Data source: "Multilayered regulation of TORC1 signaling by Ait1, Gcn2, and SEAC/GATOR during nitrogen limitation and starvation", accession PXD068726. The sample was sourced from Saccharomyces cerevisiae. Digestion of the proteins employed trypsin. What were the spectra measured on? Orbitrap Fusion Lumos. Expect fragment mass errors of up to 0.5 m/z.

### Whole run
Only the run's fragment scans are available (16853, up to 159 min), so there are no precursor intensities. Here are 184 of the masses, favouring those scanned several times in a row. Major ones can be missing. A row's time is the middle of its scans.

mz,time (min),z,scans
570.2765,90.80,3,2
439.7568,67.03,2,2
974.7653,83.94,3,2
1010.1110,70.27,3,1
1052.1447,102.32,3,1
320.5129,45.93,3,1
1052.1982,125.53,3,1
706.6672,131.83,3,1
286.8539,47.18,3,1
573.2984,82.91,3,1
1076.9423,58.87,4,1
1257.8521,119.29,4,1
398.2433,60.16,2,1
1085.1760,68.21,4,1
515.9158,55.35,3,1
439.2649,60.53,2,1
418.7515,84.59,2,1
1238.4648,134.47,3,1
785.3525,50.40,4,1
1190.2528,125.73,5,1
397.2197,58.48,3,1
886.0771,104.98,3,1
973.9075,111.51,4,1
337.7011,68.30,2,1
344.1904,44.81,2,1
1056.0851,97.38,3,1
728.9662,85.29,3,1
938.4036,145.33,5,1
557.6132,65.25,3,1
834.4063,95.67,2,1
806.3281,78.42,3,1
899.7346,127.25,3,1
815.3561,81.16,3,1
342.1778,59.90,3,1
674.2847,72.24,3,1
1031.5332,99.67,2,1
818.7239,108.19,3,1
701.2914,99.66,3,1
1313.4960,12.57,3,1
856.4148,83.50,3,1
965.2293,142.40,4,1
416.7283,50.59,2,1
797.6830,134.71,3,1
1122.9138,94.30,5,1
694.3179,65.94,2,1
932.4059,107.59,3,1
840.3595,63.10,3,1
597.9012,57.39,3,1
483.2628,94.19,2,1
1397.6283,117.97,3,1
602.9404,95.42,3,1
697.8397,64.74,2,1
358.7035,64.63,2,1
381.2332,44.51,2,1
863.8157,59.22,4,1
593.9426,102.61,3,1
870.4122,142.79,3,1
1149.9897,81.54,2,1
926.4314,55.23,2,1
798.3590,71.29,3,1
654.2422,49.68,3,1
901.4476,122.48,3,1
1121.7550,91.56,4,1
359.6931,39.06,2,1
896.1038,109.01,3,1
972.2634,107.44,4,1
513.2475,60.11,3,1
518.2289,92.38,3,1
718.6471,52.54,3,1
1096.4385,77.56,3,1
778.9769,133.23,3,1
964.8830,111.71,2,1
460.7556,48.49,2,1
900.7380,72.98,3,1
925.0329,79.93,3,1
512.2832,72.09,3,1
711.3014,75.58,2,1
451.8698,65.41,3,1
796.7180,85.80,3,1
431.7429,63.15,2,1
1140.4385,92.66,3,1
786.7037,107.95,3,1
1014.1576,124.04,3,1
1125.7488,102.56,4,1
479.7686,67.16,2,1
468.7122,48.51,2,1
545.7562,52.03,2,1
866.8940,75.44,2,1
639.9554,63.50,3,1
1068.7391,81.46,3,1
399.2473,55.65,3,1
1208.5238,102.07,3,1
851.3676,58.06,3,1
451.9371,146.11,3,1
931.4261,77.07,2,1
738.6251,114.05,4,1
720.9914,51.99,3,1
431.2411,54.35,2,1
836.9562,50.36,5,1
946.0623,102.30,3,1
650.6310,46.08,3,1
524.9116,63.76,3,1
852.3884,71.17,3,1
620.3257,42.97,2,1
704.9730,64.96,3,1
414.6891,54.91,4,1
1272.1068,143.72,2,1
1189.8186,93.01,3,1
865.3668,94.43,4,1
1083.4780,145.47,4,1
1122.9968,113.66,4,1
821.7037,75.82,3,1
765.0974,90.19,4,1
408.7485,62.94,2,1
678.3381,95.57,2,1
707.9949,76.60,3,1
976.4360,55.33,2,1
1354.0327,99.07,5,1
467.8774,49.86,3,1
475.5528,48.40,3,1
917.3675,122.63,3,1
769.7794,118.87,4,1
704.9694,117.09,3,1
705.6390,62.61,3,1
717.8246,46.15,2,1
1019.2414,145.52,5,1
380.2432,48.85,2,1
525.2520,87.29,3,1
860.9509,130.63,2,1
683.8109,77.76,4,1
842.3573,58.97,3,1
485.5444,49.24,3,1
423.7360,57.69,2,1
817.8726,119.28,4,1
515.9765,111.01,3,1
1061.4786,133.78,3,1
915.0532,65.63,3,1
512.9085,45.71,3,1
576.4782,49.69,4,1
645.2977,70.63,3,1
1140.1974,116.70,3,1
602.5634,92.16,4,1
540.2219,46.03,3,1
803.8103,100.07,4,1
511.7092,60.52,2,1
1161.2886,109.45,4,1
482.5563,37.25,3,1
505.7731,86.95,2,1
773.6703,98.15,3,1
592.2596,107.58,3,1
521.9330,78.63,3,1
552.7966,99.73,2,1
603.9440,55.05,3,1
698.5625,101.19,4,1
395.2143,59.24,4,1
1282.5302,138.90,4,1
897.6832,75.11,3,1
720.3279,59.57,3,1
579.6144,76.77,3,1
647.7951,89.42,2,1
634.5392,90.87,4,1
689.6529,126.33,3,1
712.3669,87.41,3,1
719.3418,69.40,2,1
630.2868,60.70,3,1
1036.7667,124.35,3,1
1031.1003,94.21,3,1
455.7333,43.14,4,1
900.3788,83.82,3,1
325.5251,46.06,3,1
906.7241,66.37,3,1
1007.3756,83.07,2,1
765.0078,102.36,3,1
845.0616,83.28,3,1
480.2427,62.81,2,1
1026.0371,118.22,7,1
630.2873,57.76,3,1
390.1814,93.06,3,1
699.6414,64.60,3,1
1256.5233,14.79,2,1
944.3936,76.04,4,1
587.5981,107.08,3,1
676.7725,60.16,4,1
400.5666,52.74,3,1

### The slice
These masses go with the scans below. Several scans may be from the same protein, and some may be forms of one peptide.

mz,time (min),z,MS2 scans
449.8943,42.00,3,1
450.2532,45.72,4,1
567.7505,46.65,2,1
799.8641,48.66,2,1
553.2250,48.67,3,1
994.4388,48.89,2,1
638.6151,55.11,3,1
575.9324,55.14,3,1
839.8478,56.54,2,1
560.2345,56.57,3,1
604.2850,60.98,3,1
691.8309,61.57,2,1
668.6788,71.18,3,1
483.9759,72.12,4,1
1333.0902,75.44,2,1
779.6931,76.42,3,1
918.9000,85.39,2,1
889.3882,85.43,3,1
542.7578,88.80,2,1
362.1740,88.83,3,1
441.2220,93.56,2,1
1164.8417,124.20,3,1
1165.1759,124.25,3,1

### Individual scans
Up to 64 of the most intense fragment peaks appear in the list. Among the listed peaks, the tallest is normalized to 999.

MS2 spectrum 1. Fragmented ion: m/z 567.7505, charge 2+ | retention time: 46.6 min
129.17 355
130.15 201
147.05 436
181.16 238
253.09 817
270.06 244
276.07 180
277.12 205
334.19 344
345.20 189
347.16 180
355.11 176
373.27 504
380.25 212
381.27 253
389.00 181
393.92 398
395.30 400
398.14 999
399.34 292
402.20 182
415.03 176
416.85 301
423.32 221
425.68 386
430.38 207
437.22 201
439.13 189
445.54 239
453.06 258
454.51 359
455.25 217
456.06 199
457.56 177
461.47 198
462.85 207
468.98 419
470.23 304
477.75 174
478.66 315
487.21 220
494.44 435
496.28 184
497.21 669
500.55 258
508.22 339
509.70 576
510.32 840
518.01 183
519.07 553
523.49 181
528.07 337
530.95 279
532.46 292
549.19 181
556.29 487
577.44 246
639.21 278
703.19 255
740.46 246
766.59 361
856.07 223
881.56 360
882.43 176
Fragment ions:
ion	m/z
b2	253.09
p-H3PO4^2	519.07
y3	373.27
y1	147.05
b5	494.44
y1-H2O	129.17
b6-H2O	577.44
b4	423.32
y2	276.07
Putative peptide: HDGIATS(ph)PEK
Posterior probability: 0.80
Alternative assignments: HDGIAT(ph)SPEK (confidence 0.15)
Localization is not certain.
Protein: Inactive diphosphatase DCS2 (DCS2, Q12123)

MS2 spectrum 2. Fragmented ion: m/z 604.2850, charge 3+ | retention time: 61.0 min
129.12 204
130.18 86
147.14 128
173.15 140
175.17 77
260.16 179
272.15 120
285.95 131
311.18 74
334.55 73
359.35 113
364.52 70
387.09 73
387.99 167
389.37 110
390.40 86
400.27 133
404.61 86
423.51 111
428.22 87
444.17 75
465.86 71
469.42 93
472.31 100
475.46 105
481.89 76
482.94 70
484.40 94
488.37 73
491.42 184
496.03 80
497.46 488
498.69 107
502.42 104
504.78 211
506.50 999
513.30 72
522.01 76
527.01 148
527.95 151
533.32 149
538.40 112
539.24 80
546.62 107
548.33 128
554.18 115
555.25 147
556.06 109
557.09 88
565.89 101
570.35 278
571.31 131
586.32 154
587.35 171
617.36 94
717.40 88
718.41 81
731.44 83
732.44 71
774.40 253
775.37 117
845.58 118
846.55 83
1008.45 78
Fragment ions:
ion	m/z
y5	570.35
y7	774.40
y3	400.27
y5 13C	571.31
y2	272.15
y8	845.58
y7 13C	775.37
y6^2	359.35
y8^2	423.51
y10^2	502.42
y6	717.40
b7^2	404.61
y8 13C	846.55
y1	175.17
y4	513.30
Putative peptide: NS(ph)SHSNTGTAGFGLKPR
Posterior probability: 0.35
Alternative assignments: NSS(ph)HSNTGTAGFGLKPR (confidence 0.25); NSSHS(ph)NTGTAGFGLKPR (confidence 0.25); NSSHSNT(ph)GTAGFGLKPR (confidence 0.10)
Localization is not certain.
Protein: Target of rapamycin complex 1 subunit TCO89 (TCO89, Q08921)

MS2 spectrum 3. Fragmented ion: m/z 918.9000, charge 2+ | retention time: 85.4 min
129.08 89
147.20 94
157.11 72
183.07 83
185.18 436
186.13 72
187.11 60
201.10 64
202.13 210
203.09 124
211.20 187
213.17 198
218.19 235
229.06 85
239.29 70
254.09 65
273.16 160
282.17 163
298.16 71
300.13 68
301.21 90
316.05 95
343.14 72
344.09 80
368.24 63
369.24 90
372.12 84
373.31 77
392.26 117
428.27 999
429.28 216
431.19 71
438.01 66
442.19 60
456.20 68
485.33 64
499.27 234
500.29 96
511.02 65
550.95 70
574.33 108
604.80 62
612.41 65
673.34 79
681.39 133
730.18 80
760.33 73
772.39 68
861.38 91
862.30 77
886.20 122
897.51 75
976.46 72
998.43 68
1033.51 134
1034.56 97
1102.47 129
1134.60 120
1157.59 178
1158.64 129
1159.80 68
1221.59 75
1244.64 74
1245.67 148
Fragment ions:
ion	m/z
b2-H2O	185.18
y11-H3PO4	1033.51
y12-H3PO4	1134.60
y4	392.26
y6-H3PO4	574.33
y11-H3PO4 13C	1034.56
b3	316.05
y1	147.20
y9-H3PO4	861.38
y1-H2O	129.08
y7-H3PO4	673.34
y13-H3PO4	1221.59
y8-H3PO4	760.33
y10-H3PO4	976.46
b4	431.19
b3-H2O	298.16
Putative peptide: SDIDSSTGDTSVS(ph)ISGTK
Posterior probability: 0.80
Alternative assignments: SDIDSSTGDTSVSIS(ph)GTK (confidence 0.10)
Localization is not certain.
Protein: GTP-binding protein RHO4 (RHO4, Q00246)

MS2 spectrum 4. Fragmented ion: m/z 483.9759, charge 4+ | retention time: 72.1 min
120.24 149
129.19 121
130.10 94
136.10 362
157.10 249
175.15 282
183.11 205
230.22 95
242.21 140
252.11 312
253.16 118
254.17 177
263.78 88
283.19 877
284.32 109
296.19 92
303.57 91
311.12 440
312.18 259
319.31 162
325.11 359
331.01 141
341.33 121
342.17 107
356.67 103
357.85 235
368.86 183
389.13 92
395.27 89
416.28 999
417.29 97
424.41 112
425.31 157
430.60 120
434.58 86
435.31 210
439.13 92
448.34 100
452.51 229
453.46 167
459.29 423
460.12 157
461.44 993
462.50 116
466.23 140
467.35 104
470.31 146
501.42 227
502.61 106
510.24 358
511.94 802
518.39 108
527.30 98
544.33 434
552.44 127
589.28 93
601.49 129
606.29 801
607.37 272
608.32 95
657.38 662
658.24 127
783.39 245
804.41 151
Fragment ions:
ion	m/z
b7-H2O^2	416.28
y4	606.29
y3	459.29
b9-H3PO4^2	510.24
y1	175.15
y4 13C	607.37
y2	312.18
b2	254.17
b7^2	425.31
y3 13C	460.12
Imm-F	120.24
y4-NH3	589.28
Putative peptide: RPSQS(ph)GRST(ph)PIFFHR
Posterior probability: 0.40
Alternative assignments: RPSQS(ph)GRS(ph)TPIFFHR (confidence 0.15); RPS(ph)QSGRST(ph)PIFFHR (confidence 0.15); RPSQSGRS(ph)T(ph)PIFFHR (confidence 0.15)
Localization is not certain.
Protein: Inactive diphosphatase DCS2 (DCS2, Q12123), if the peptide is right

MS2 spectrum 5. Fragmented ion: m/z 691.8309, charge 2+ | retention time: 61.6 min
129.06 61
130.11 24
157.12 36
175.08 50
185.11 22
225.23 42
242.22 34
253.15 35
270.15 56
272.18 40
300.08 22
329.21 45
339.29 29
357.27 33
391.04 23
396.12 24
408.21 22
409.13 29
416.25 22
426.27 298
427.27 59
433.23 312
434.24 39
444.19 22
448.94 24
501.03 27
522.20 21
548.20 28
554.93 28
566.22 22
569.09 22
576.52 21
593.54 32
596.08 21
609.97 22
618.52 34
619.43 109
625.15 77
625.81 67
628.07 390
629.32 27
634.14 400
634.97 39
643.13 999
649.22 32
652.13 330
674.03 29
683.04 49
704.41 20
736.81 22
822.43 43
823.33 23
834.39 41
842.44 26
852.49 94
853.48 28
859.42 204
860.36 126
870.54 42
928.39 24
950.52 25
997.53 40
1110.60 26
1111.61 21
Fragment ions:
ion	m/z
p-H3PO4^2	643.13
y4	433.23
b4-H3PO4	426.27
y8	859.42
y8 13C	860.36
b8-H3PO4	852.49
a1	129.06
b4-H3PO4 13C	427.27
b2	270.15
y1	175.08
y2-NH3	272.18
y4 13C	434.24
y1-H2O	157.12
b2-NH3	253.15
a2	242.22
b3	357.27
y6	649.22
b3-H2O	339.29
b8-H3PO4 13C	853.48
y5	548.20
b11-H3PO4	1110.60
y8-NH3	842.44
b8	950.52
y9-H3PO4	928.39
y4-NH3	416.25
b11-H3PO4 13C	1111.61
Putative peptide: RLSS(ph)PLTDSGNR
Posterior probability: 0.98
Protein: tRNA (uracil(54)-C(5))-methyltransferase (TRM2, P33753)

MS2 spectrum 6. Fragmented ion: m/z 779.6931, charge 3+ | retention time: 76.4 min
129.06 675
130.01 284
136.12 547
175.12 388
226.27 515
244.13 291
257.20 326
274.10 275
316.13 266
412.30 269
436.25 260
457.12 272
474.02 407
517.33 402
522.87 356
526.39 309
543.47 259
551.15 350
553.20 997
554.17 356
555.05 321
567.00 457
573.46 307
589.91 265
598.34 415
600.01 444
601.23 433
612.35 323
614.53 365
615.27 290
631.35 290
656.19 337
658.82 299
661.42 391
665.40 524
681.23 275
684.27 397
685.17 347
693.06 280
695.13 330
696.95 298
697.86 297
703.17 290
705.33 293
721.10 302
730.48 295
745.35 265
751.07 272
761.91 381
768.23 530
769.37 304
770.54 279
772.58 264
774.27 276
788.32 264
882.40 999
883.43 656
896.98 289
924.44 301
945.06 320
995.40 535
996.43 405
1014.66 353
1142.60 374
Fragment ions:
ion	m/z
y8	882.40
y5	553.20
y8 13C	883.43
Imm-Y	136.12
y9	995.40
y7	768.23
b10^2	598.34
y9 13C	996.43
y1	175.12
y10	1142.60
y5 13C	554.17
y7 13C	769.37
b5^2	274.10
y6	681.23
b6-H3PO4^2	316.13
Putative peptide: IPAQHT(ph)KT(ph)GTFINSQGTGYR
Posterior probability: 0.75
Alternative assignments: IPAQHTKT(ph)GT(ph)FINSQGTGYR (confidence 0.15); IPAQHT(ph)KTGT(ph)FINSQGTGYR (confidence 0.10)
Localization is not certain.
Protein: Epsin-1 (ENT1, Q12518)

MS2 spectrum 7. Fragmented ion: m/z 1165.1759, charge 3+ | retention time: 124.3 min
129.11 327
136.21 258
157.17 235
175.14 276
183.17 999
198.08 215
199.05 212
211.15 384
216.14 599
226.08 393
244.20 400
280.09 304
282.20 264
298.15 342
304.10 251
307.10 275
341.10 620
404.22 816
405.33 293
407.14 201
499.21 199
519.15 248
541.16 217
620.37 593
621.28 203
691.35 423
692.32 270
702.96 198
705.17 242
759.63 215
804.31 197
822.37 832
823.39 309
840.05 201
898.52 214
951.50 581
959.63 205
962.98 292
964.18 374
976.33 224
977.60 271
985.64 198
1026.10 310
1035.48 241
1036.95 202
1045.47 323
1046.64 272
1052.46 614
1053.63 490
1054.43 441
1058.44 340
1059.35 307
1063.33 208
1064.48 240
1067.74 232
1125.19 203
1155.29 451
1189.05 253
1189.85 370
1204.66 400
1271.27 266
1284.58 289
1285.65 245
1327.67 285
Fragment ions:
ion	m/z
y8	822.37
y4	404.22
b3	341.10
y10	1052.46
a2	216.14
y6	620.37
y9	951.50
y10 13C	1053.63
y7	691.35
b2	244.20
b2-H2O	226.08
y8 13C	823.39
y4 13C	405.33
y12-H3PO4	1284.58
y1	175.14
Imm-Y	136.21
y22-H3PO4^2	1189.05
y5	519.15
y12-H3PO4 13C	1285.65
y10-NH3	1035.48
y1-H2O	157.17
b5	541.16
y6 13C	621.28
y8-H2O	804.31
Putative peptide: NEPISNSLYSAIKDNEDGYS(ph)YTEMATDASAR as its M+1 isotope
Posterior probability: 0.50
Alternative assignments: NEPISNSLYS(ph)AIKDNEDGYSYTEMATDASAR as its M+1 isotope (confidence 0.25); NEPISNS(ph)LYSAIKDNEDGYSYTEMATDASAR as its M+1 isotope (confidence 0.05)
Localization is not certain.
Protein: Polyamine transporter 4 (TPO4, Q12256), if the peptide is right

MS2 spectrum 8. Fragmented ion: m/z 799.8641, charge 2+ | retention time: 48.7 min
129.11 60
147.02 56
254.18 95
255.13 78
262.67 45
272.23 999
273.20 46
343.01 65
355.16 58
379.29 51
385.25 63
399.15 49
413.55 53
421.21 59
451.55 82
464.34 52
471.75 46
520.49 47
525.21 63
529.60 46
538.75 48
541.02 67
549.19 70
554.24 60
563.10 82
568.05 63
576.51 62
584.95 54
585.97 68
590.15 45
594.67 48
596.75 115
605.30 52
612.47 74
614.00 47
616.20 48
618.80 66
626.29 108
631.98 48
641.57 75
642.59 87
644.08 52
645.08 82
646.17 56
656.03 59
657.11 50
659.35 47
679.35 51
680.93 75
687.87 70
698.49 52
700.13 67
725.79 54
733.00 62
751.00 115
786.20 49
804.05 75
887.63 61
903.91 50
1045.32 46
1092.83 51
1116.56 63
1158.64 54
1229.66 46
Fragment ions:
ion	m/z
y2 or b3	272.23
p-H3PO4^2	751.00
b3-H2O or y2-H2O	254.18
y10-H3PO4	1116.56
b4	385.25
y8-H3PO4	887.63
y4	554.24
b7-NH3	698.49
Putative peptide: PSSLTKTESNS(ph)DPR
Posterior probability: 0.60
Alternative assignments: PSSLTKTES(ph)NSDPR (confidence 0.20); PSSLTKT(ph)ESNSDPR (confidence 0.10)
Localization is not certain.
Protein: Polyamine transporter 4 (TPO4, Q12256)

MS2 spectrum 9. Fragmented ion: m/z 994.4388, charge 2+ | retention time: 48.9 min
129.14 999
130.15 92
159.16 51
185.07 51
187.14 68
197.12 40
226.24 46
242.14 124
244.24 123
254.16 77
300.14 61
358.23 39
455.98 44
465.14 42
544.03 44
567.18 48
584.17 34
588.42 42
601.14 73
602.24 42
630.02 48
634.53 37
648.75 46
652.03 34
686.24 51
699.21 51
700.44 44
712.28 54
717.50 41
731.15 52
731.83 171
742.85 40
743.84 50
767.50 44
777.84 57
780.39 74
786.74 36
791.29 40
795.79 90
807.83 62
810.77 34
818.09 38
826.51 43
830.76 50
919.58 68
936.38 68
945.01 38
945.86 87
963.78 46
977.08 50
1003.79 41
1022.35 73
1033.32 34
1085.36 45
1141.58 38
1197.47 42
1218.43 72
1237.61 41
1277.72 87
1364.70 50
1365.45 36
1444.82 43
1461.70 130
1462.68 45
Fragment ions:
ion	m/z
y1-H2O	129.14
y13^2	731.83
y14-H3PO4	1461.70
y2	244.24
y15-H3PO4^2	795.79
y12-H3PO4	1277.72
y5-H3PO4	601.14
b2	187.14
b3	300.14
a2	159.16
y13-H3PO4	1364.70
y2-H2O	226.24
b12-H2O	1141.58
Putative peptide: GEIKPSSGTNSTEC(cam)QS(ph)PK as its M+1 isotope
Posterior probability: 0.70
Alternative assignments: GEIKPSSGT(ph)NSTEC(cam)QSPK as its M+1 isotope (confidence 0.10); GEIKPSS(ph)GTNSTEC(cam)QSPK as its M+1 isotope (confidence 0.05); GEIKPS(ph)SGTNSTEC(cam)QSPK as its M+1 isotope (confidence 0.05)
Localization is not certain.
Protein: 5'-3' exoribonuclease 1 (XRN1, P22147)

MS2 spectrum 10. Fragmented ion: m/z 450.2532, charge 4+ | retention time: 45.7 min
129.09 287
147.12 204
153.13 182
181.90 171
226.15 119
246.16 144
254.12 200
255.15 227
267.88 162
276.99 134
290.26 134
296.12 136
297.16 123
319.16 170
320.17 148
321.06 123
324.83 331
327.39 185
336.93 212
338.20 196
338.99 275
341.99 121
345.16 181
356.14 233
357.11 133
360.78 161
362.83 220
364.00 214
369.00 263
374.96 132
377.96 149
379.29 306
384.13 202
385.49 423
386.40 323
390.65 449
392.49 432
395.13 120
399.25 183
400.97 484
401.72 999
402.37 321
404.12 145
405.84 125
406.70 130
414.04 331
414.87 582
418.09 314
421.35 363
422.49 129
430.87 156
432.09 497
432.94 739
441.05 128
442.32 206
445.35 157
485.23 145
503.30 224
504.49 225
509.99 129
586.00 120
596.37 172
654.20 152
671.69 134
Fragment ions: no assignments
Putative peptide: unknown

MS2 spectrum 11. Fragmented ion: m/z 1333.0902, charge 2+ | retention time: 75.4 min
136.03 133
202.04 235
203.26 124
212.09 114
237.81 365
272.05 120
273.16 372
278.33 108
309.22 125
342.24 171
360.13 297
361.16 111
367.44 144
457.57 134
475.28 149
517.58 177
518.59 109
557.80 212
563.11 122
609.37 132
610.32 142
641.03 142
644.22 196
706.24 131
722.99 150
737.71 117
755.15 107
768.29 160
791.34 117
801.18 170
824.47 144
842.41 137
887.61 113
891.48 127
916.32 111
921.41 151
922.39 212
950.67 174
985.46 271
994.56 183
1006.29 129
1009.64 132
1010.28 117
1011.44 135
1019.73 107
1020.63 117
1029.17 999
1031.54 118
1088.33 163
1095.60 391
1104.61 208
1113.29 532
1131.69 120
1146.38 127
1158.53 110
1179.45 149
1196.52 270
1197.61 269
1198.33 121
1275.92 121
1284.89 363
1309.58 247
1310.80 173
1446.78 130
Fragment ions:
ion	m/z
y21^2	1113.29
y11	1095.60
b3	273.16
y3	360.13
y12	1196.52
y13	1309.58
b2	202.04
y3-H2O	342.24
y9	921.41
y12-NH3	1179.45
y4	475.28
y7	706.24
y14	1446.78
b9-H3PO4	791.34
Putative peptide: NSAAPAS(ph)PLSNEHITSSTNSGSDANR
Posterior probability: 0.60
Alternative assignments: NSAAPASPLS(ph)NEHITSSTNSGSDANR (confidence 0.35)
Localization is not certain.
Protein: Target of rapamycin complex 1 subunit TCO89 (TCO89, Q08921)

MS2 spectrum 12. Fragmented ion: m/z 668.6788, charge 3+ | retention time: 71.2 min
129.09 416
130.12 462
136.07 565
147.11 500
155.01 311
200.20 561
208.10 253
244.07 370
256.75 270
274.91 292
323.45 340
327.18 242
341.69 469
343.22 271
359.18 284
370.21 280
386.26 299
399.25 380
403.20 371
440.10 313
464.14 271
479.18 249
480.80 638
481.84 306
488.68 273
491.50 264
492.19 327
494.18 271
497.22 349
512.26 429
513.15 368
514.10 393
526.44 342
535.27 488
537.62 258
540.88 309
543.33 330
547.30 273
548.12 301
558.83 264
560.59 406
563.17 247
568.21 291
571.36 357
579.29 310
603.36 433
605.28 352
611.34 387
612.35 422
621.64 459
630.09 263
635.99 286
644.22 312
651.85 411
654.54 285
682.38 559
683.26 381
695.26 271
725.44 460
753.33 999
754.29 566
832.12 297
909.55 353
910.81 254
Fragment ions:
ion	m/z
b7	753.33
b7 13C	754.29
b2^2	136.07
b3^2	200.20
b6	682.38
y1	147.11
b6^2	341.69
b4	512.26
a1 or y1-H2O	129.09
b5	611.34
b3	399.25
y3	403.20
y5	644.22
y3-NH3	386.26
p-H3PO4^3	635.99
b4-H2O	494.18
b4^2	256.75
Putative peptide: RNQLVAASS(ph)PQQLQQQK
Posterior probability: 0.75
Alternative assignments: RNQLVAAS(ph)SPQQLQQQK (confidence 0.20)
Localization is not certain.
Protein: Epsin-1 (ENT1, Q12518)

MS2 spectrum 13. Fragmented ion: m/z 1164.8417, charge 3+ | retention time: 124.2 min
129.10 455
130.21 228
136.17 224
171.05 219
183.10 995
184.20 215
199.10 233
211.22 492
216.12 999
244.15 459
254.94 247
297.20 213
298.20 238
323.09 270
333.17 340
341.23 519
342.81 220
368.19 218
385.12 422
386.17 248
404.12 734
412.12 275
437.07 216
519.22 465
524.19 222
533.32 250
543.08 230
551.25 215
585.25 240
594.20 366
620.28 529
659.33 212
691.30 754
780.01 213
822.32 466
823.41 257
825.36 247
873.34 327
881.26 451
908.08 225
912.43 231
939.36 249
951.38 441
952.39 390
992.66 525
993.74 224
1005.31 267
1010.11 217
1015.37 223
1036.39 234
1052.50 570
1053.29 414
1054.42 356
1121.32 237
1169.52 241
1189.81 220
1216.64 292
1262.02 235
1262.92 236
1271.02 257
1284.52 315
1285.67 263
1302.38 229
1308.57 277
Fragment ions:
ion	m/z
a2	216.12
y7	691.30
y4	404.12
y10	1052.50
y6	620.28
b3	341.23
y8	822.32
y5	519.22
b2	244.15
y9	951.38
y3	333.17
y12-H3PO4	1284.52
b3-H2O	323.09
y12-H3PO4 13C	1285.67
y8 13C	823.41
Imm-Y	136.17
b5-NH3	524.19
b3^2	171.05
Putative peptide: NEPISNSLYSAIKDNEDGYS(ph)YTEMATDASAR
Posterior probability: 0.30
Alternative assignments: NEPISNSLYS(ph)AIKDNEDGYSYTEMATDASAR (confidence 0.30); NEPISNS(ph)LYSAIKDNEDGYSYTEMATDASAR (confidence 0.20)
Localization is not certain.
Protein: Polyamine transporter 4 (TPO4, Q12256), if the peptide is right

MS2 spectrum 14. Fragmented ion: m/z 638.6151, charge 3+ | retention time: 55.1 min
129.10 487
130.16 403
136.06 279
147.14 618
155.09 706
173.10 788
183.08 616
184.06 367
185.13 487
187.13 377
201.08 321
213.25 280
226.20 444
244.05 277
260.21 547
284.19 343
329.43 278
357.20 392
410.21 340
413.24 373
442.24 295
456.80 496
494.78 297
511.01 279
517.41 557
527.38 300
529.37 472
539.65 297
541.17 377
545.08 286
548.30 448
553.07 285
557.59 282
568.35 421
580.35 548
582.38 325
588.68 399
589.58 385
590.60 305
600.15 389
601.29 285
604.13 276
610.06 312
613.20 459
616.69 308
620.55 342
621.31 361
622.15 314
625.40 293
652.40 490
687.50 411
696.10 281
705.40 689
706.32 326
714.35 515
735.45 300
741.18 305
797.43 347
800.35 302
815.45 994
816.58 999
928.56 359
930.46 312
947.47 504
Fragment ions:
ion	m/z
y7	815.45
a2	173.10
y1	147.14
y6	714.35
y1-H2O	129.10
y9^2	529.37
y5	613.20
y8	928.56
b2	201.08
b7	800.35
y10^2	557.59
Putative peptide: EAETTS(ph)TGEITTNNHTK
Posterior probability: 0.35
Alternative assignments: EAETT(ph)STGEITTNNHTK (confidence 0.30); EAET(ph)TSTGEITTNNHTK (confidence 0.20); EAETTST(ph)GEITTNNHTK (confidence 0.10)
Localization is not certain.
Protein: Weak acid resistance protein 1 (WAR1, Q03631)

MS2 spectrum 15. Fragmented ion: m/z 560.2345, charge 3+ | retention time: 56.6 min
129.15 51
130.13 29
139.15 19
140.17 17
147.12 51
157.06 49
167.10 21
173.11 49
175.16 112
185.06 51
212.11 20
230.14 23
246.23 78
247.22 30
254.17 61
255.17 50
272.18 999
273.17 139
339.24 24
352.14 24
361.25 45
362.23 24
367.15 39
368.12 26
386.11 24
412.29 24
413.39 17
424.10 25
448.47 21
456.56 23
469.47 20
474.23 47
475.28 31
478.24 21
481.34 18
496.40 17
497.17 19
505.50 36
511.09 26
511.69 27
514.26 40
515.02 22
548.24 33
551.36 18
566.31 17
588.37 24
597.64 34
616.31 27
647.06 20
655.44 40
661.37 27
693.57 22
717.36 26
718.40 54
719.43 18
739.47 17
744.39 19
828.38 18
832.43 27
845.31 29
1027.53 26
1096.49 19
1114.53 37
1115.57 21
Fragment ions:
ion	m/z
y2	272.18
y1	175.16
b2	185.06
y4	474.23
b4-H3PO4	367.15
b11-H3PO4^2	597.64
y5	588.37
b3	352.14
b2-H2O	167.10
Putative peptide: PSS(ph)LTKTES(ph)NSDPR
Posterior probability: 0.40
Alternative assignments: PSS(ph)LTKT(ph)ESNSDPR (confidence 0.25); PSS(ph)LT(ph)KTESNSDPR (confidence 0.10); PS(ph)SLTKTES(ph)NSDPR (confidence 0.05)
Localization is not certain.
Protein: Polyamine transporter 4 (TPO4, Q12256), if the peptide is right

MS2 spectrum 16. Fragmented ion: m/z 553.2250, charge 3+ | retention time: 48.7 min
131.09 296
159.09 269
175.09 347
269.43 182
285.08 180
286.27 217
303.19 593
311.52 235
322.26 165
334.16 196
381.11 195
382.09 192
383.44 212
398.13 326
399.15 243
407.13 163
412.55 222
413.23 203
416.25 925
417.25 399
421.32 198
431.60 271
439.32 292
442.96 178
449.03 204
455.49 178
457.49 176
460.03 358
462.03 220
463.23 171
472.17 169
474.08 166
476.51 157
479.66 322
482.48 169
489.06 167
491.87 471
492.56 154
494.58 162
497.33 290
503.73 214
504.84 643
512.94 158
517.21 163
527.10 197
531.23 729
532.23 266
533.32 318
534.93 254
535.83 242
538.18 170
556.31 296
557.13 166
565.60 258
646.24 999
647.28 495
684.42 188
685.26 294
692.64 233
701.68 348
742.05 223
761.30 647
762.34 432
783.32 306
Fragment ions:
ion	m/z
y5	646.24
y3	416.25
y4	531.23
y6	761.30
y2	303.19
y5 13C	647.28
y1	175.09
y3-H2O	398.13
b7	783.32
a2	131.09
b7-H3PO4	685.26
b2	159.09
y4 13C	532.23
Putative peptide: GTGRS(ph)DENDDDLQR
Posterior probability: 0.90
Alternative assignments: GT(ph)GRSDENDDDLQR (confidence 0.05)
Localization is not certain.
Protein: Epsin-1 (ENT1, Q12518)

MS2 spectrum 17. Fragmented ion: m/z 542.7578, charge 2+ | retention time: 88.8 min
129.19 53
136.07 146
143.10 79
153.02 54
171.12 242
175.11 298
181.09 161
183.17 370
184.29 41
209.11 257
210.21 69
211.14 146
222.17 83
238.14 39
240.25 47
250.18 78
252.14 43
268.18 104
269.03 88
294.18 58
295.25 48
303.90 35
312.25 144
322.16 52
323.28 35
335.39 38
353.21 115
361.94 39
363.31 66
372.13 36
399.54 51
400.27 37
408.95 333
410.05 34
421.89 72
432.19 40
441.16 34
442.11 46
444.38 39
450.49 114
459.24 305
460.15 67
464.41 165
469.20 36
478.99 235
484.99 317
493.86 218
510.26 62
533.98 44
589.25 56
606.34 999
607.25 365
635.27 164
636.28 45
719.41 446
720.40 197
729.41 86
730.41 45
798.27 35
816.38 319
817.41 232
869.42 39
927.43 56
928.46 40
Fragment ions:
ion	m/z
y4	606.34
y5	719.41
y4 13C	607.25
y6^2	408.95
y6	816.38
y3	459.24
y1	175.11
b2-H3PO4	171.12
p-H3PO4^2	493.86
y5 13C	720.40
y2	312.25
y7-H3PO4^2	450.49
b3-H3PO4	268.18
b2	269.03
y3 13C	460.15
y2-H2O	294.18
y4-NH3	589.25
y3-NH3	442.11
y3-H2O	441.16
Putative peptide: ST(ph)PIFFHR
Posterior probability: 0.85
Alternative assignments: S(ph)TPIFFHR (confidence 0.10)
Localization is not certain.
Protein: Inactive diphosphatase DCS2 (DCS2, Q12123)

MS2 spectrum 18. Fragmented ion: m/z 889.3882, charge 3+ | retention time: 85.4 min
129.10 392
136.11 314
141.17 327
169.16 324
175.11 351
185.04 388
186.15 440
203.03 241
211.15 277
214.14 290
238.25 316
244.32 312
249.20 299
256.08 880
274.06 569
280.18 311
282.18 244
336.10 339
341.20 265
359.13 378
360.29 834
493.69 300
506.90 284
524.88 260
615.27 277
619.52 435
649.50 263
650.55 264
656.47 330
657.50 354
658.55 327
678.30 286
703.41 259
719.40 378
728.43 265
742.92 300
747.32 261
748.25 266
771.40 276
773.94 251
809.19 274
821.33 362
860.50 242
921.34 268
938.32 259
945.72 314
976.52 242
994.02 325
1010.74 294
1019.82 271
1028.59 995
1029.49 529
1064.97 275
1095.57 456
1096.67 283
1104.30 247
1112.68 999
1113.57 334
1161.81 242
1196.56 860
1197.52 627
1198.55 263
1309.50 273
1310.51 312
Fragment ions:
ion	m/z
y22-H3PO4^2 or y21^2	1112.68
y20-H3PO4^2	1028.59
y12	1196.56
y3	360.29
y12 13C	1197.52
b3	274.06
y11	1095.57
y6	619.52
y18^3	657.50
y1 or a2	175.11
y4^2	238.25
y13	1309.50
y9	921.34
y22^2	1161.81
y18-H2O^2	976.52
b2	203.03
Putative peptide: N(deam)SAAPASPLS(ph)NEHITSSTNSGSDANR
Posterior probability: 0.90
Protein: Target of rapamycin complex 1 subunit TCO89 (TCO89, Q08921)

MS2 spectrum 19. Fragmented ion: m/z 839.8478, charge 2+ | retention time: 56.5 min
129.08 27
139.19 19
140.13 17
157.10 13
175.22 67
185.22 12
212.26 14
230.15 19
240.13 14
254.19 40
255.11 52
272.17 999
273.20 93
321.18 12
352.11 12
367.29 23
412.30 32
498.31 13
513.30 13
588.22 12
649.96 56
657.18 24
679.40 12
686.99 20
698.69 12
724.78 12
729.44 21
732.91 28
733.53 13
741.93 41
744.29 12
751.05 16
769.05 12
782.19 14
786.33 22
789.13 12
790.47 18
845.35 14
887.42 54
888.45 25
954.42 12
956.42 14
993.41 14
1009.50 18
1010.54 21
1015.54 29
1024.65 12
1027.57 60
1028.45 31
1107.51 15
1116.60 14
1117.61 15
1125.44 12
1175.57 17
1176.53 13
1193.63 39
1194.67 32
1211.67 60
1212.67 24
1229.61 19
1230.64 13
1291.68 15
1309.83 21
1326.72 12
Fragment ions:
ion	m/z
y2	272.17
y1	175.22
y8-H3PO4	887.42
y2-NH3	255.11
y9-H3PO4	1015.54
y8-H3PO4 13C	888.45
y6-H3PO4	657.18
b4-H3PO4	367.29
y7-H3PO4	786.33
y11-H3PO4	1229.61
b10-H3PO4	1107.51
y10-H3PO4	1116.60
b9-H3PO4	993.41
y11-H3PO4 13C	1230.64
Putative peptide: PSS(ph)LTKTES(ph)NSDPR
Posterior probability: 0.75
Alternative assignments: PSS(ph)LTKTESNS(ph)DPR (confidence 0.10); PSS(ph)LTKT(ph)ESNSDPR (confidence 0.05)
Localization is not certain.
Protein: Polyamine transporter 4 (TPO4, Q12256)

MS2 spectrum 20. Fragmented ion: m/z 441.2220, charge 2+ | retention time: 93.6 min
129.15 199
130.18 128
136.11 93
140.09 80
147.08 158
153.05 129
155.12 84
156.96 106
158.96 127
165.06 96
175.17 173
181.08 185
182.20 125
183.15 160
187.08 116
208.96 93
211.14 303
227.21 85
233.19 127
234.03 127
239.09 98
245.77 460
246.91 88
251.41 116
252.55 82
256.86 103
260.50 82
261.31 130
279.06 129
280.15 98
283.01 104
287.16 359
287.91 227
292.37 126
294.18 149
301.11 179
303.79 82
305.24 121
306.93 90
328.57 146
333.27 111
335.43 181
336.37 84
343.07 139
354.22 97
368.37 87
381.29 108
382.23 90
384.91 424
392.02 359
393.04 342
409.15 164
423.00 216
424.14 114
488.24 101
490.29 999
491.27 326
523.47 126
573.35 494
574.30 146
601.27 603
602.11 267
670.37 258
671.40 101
Fragment ions:
ion	m/z
y4	490.29
y5-H3PO4	573.35
y4^2	245.77
y6^2	384.91
y5-H3PO4^2	287.16
y4 13C	491.27
b2	211.14
y6-H3PO4	670.37
y1	175.17
a2	183.15
b3-H3PO4	294.18
y5-H3PO4 13C	574.30
Putative peptide: LPT(ph)PFAR
Posterior probability: 0.99
Protein: GTP-binding protein RHO4 (RHO4, Q00246)

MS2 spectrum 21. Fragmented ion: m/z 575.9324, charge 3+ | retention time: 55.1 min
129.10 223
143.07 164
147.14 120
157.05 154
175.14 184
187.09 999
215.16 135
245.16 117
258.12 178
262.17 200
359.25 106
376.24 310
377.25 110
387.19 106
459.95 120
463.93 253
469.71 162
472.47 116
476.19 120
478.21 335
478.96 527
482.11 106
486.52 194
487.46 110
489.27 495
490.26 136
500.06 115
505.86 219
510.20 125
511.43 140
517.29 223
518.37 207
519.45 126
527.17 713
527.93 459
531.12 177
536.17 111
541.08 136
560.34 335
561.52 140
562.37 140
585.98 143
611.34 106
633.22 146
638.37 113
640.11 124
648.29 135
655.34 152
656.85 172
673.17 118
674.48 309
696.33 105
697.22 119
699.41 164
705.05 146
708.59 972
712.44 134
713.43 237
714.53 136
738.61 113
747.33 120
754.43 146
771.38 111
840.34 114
Fragment ions:
ion	m/z
b9^2	527.17
y4	489.27
y5	560.34
b9-H3PO4^2	478.21
y3	376.24
y6	674.48
y2	262.17
y1	175.14
b8^2	469.71
y5 13C	561.52
y4 13C	490.26
y2-NH3 or y4^2	245.16
y3 13C	377.25
b6	696.33
Putative peptide: S(ph)DISRGNQNNALNSR
Posterior probability: 0.55
Alternative assignments: SDIS(ph)RGNQNNALNSR (confidence 0.45)
Localization is not certain.
Protein: Ras-like protein 1 (RAS1, P01119)

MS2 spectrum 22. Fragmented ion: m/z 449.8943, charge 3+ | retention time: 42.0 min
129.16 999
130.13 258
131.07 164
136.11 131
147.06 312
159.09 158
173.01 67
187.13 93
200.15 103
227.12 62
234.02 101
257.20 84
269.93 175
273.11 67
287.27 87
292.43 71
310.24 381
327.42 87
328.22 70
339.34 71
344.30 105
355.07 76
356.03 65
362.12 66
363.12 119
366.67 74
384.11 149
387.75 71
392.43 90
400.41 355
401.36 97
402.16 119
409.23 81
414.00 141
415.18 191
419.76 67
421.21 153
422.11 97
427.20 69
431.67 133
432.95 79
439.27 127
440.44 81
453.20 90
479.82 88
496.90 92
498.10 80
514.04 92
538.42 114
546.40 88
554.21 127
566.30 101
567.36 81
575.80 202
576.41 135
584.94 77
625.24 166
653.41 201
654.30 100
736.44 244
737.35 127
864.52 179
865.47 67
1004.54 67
Fragment ions:
ion	m/z
y1-H2O	129.16
y2	310.24
y1	147.06
y6-H3PO4	736.44
y5	653.41
y7-H3PO4	864.52
a2	159.09
y3-H2O	421.21
Imm-Y	136.11
y4	554.21
y3	439.27
y6-H3PO4 13C	737.35
y5 13C	654.30
b2	187.13
y8-H3PO4^2	496.90
y5^2	327.42
y7-H3PO4^2	432.95
b6-H2O^2	339.34
y7-H3PO4 13C	865.47
Putative peptide: VSAKKT(ph)VDEYK
Posterior probability: 0.65
Alternative assignments: VS(ph)AKKTVDEYK (confidence 0.30)
Localization is not certain.
Protein: Rho GDP-dissociation inhibitor (RDI1, Q12434)

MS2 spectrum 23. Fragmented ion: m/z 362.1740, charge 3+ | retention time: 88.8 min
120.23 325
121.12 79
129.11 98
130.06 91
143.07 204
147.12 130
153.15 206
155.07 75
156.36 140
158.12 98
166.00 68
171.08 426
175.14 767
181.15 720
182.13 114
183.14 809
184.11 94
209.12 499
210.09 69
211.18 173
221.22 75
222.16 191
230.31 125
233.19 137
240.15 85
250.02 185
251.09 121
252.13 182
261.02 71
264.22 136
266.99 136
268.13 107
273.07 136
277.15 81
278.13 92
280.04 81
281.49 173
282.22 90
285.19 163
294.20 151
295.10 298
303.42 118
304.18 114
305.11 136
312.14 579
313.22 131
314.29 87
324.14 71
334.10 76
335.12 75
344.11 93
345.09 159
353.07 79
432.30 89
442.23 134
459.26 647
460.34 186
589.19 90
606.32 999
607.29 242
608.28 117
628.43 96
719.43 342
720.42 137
The same neutral mass as scan 17, in a different charge state and at about the same time. The peaks in common include that scan's y1, y2, y3, y4 and y5.
Fragment ions:
ion	m/z
y4	606.32
y1	175.14
y3	459.26
y2	312.14
b2-H3PO4	171.08
y5	719.43
Imm-F	120.23
y4 13C	607.29
y3 13C	460.34
y2-H2O	294.20
y5 13C	720.42
y3-NH3	442.23
y3^2	230.31
y1-NH3	158.12
b4^2	240.15
Putative peptide: ST(ph)PIFFHR
Posterior probability: 0.75
Alternative assignments: S(ph)TPIFFHR (confidence 0.20)
Localization is not certain.
Protein: Inactive diphosphatase DCS2 (DCS2, Q12123)

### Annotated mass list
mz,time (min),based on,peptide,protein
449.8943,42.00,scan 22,VSAKKT(ph)VDEYK (site uncertain),RDI1
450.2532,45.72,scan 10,unlabelled,-
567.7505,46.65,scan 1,HDGIATS(ph)PEK (site uncertain),DCS2
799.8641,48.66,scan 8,PSSLTKTESNS(ph)DPR (site uncertain),TPO4
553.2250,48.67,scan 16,GTGRS(ph)DENDDDLQR (site uncertain),ENT1
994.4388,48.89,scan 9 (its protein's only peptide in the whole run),GEIKPSSGTNSTEC(cam)QS(ph)PK as its M+1 isotope (site uncertain),XRN1 (rests on one peptide)
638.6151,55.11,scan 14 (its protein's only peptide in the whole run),EAETTS(ph)TGEITTNNHTK (site uncertain),WAR1 (rests on one peptide)
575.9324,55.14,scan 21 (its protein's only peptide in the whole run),S(ph)DISRGNQNNALNSR (site uncertain),RAS1 (rests on one peptide)
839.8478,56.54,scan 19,PSS(ph)LTKTES(ph)NSDPR (site uncertain),TPO4
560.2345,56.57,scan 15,PSS(ph)LTKTES(ph)NSDPR (only a guess),"TPO4, if the peptide is right"
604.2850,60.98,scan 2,NS(ph)SHSNTGTAGFGLKPR (site uncertain),TCO89
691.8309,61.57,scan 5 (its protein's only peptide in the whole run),RLSS(ph)PLTDSGNR,TRM2 (rests on one peptide)
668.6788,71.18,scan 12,RNQLVAASS(ph)PQQLQQQK (site uncertain),ENT1
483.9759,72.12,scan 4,RPSQS(ph)GRST(ph)PIFFHR (only a guess),"DCS2, if the peptide is right"
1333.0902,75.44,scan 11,NSAAPAS(ph)PLSNEHITSSTNSGSDANR (site uncertain),TCO89
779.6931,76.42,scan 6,IPAQHT(ph)KT(ph)GTFINSQGTGYR (site uncertain),ENT1
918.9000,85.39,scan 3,SDIDSSTGDTSVS(ph)ISGTK (site uncertain),RHO4
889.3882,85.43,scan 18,N(deam)SAAPASPLS(ph)NEHITSSTNSGSDANR,TCO89
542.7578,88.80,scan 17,ST(ph)PIFFHR (site uncertain),DCS2
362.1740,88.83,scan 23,ST(ph)PIFFHR (site uncertain),DCS2
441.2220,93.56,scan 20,LPT(ph)PFAR,RHO4
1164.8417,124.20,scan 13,NEPISNSLYSAIKDNEDGYS(ph)YTEMATDASAR (only a guess),"TPO4, if the peptide is right"
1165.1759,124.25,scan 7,NEPISNSLYSAIKDNEDGYS(ph)YTEMATDASAR as its M+1 isotope (uncertain),"TPO4, if the peptide is right"

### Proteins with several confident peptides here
- Scans 1, 17 and 23: 2 peptides of Inactive diphosphatase DCS2 (DCS2, Q12123). These scans cover residues 63-70 and 335-344 of its 353 residues. Scan 4 may belong here too.
- Scans 2, 11 and 18: 2 peptides of Target of rapamycin complex 1 subunit TCO89 (TCO89, Q08921). These scans cover residues 118-134 and 540-565 of its 799 residues.
- Scans 3 and 20: 2 peptides of GTP-binding protein RHO4 (RHO4, Q00246). These scans cover residues 45-51 and 264-281 of its 291 residues.
- Scans 6, 12 and 16: 3 peptides of Epsin-1 (ENT1, Q12518). These scans cover residues 159-172, 320-336 and 379-398 of its 454 residues.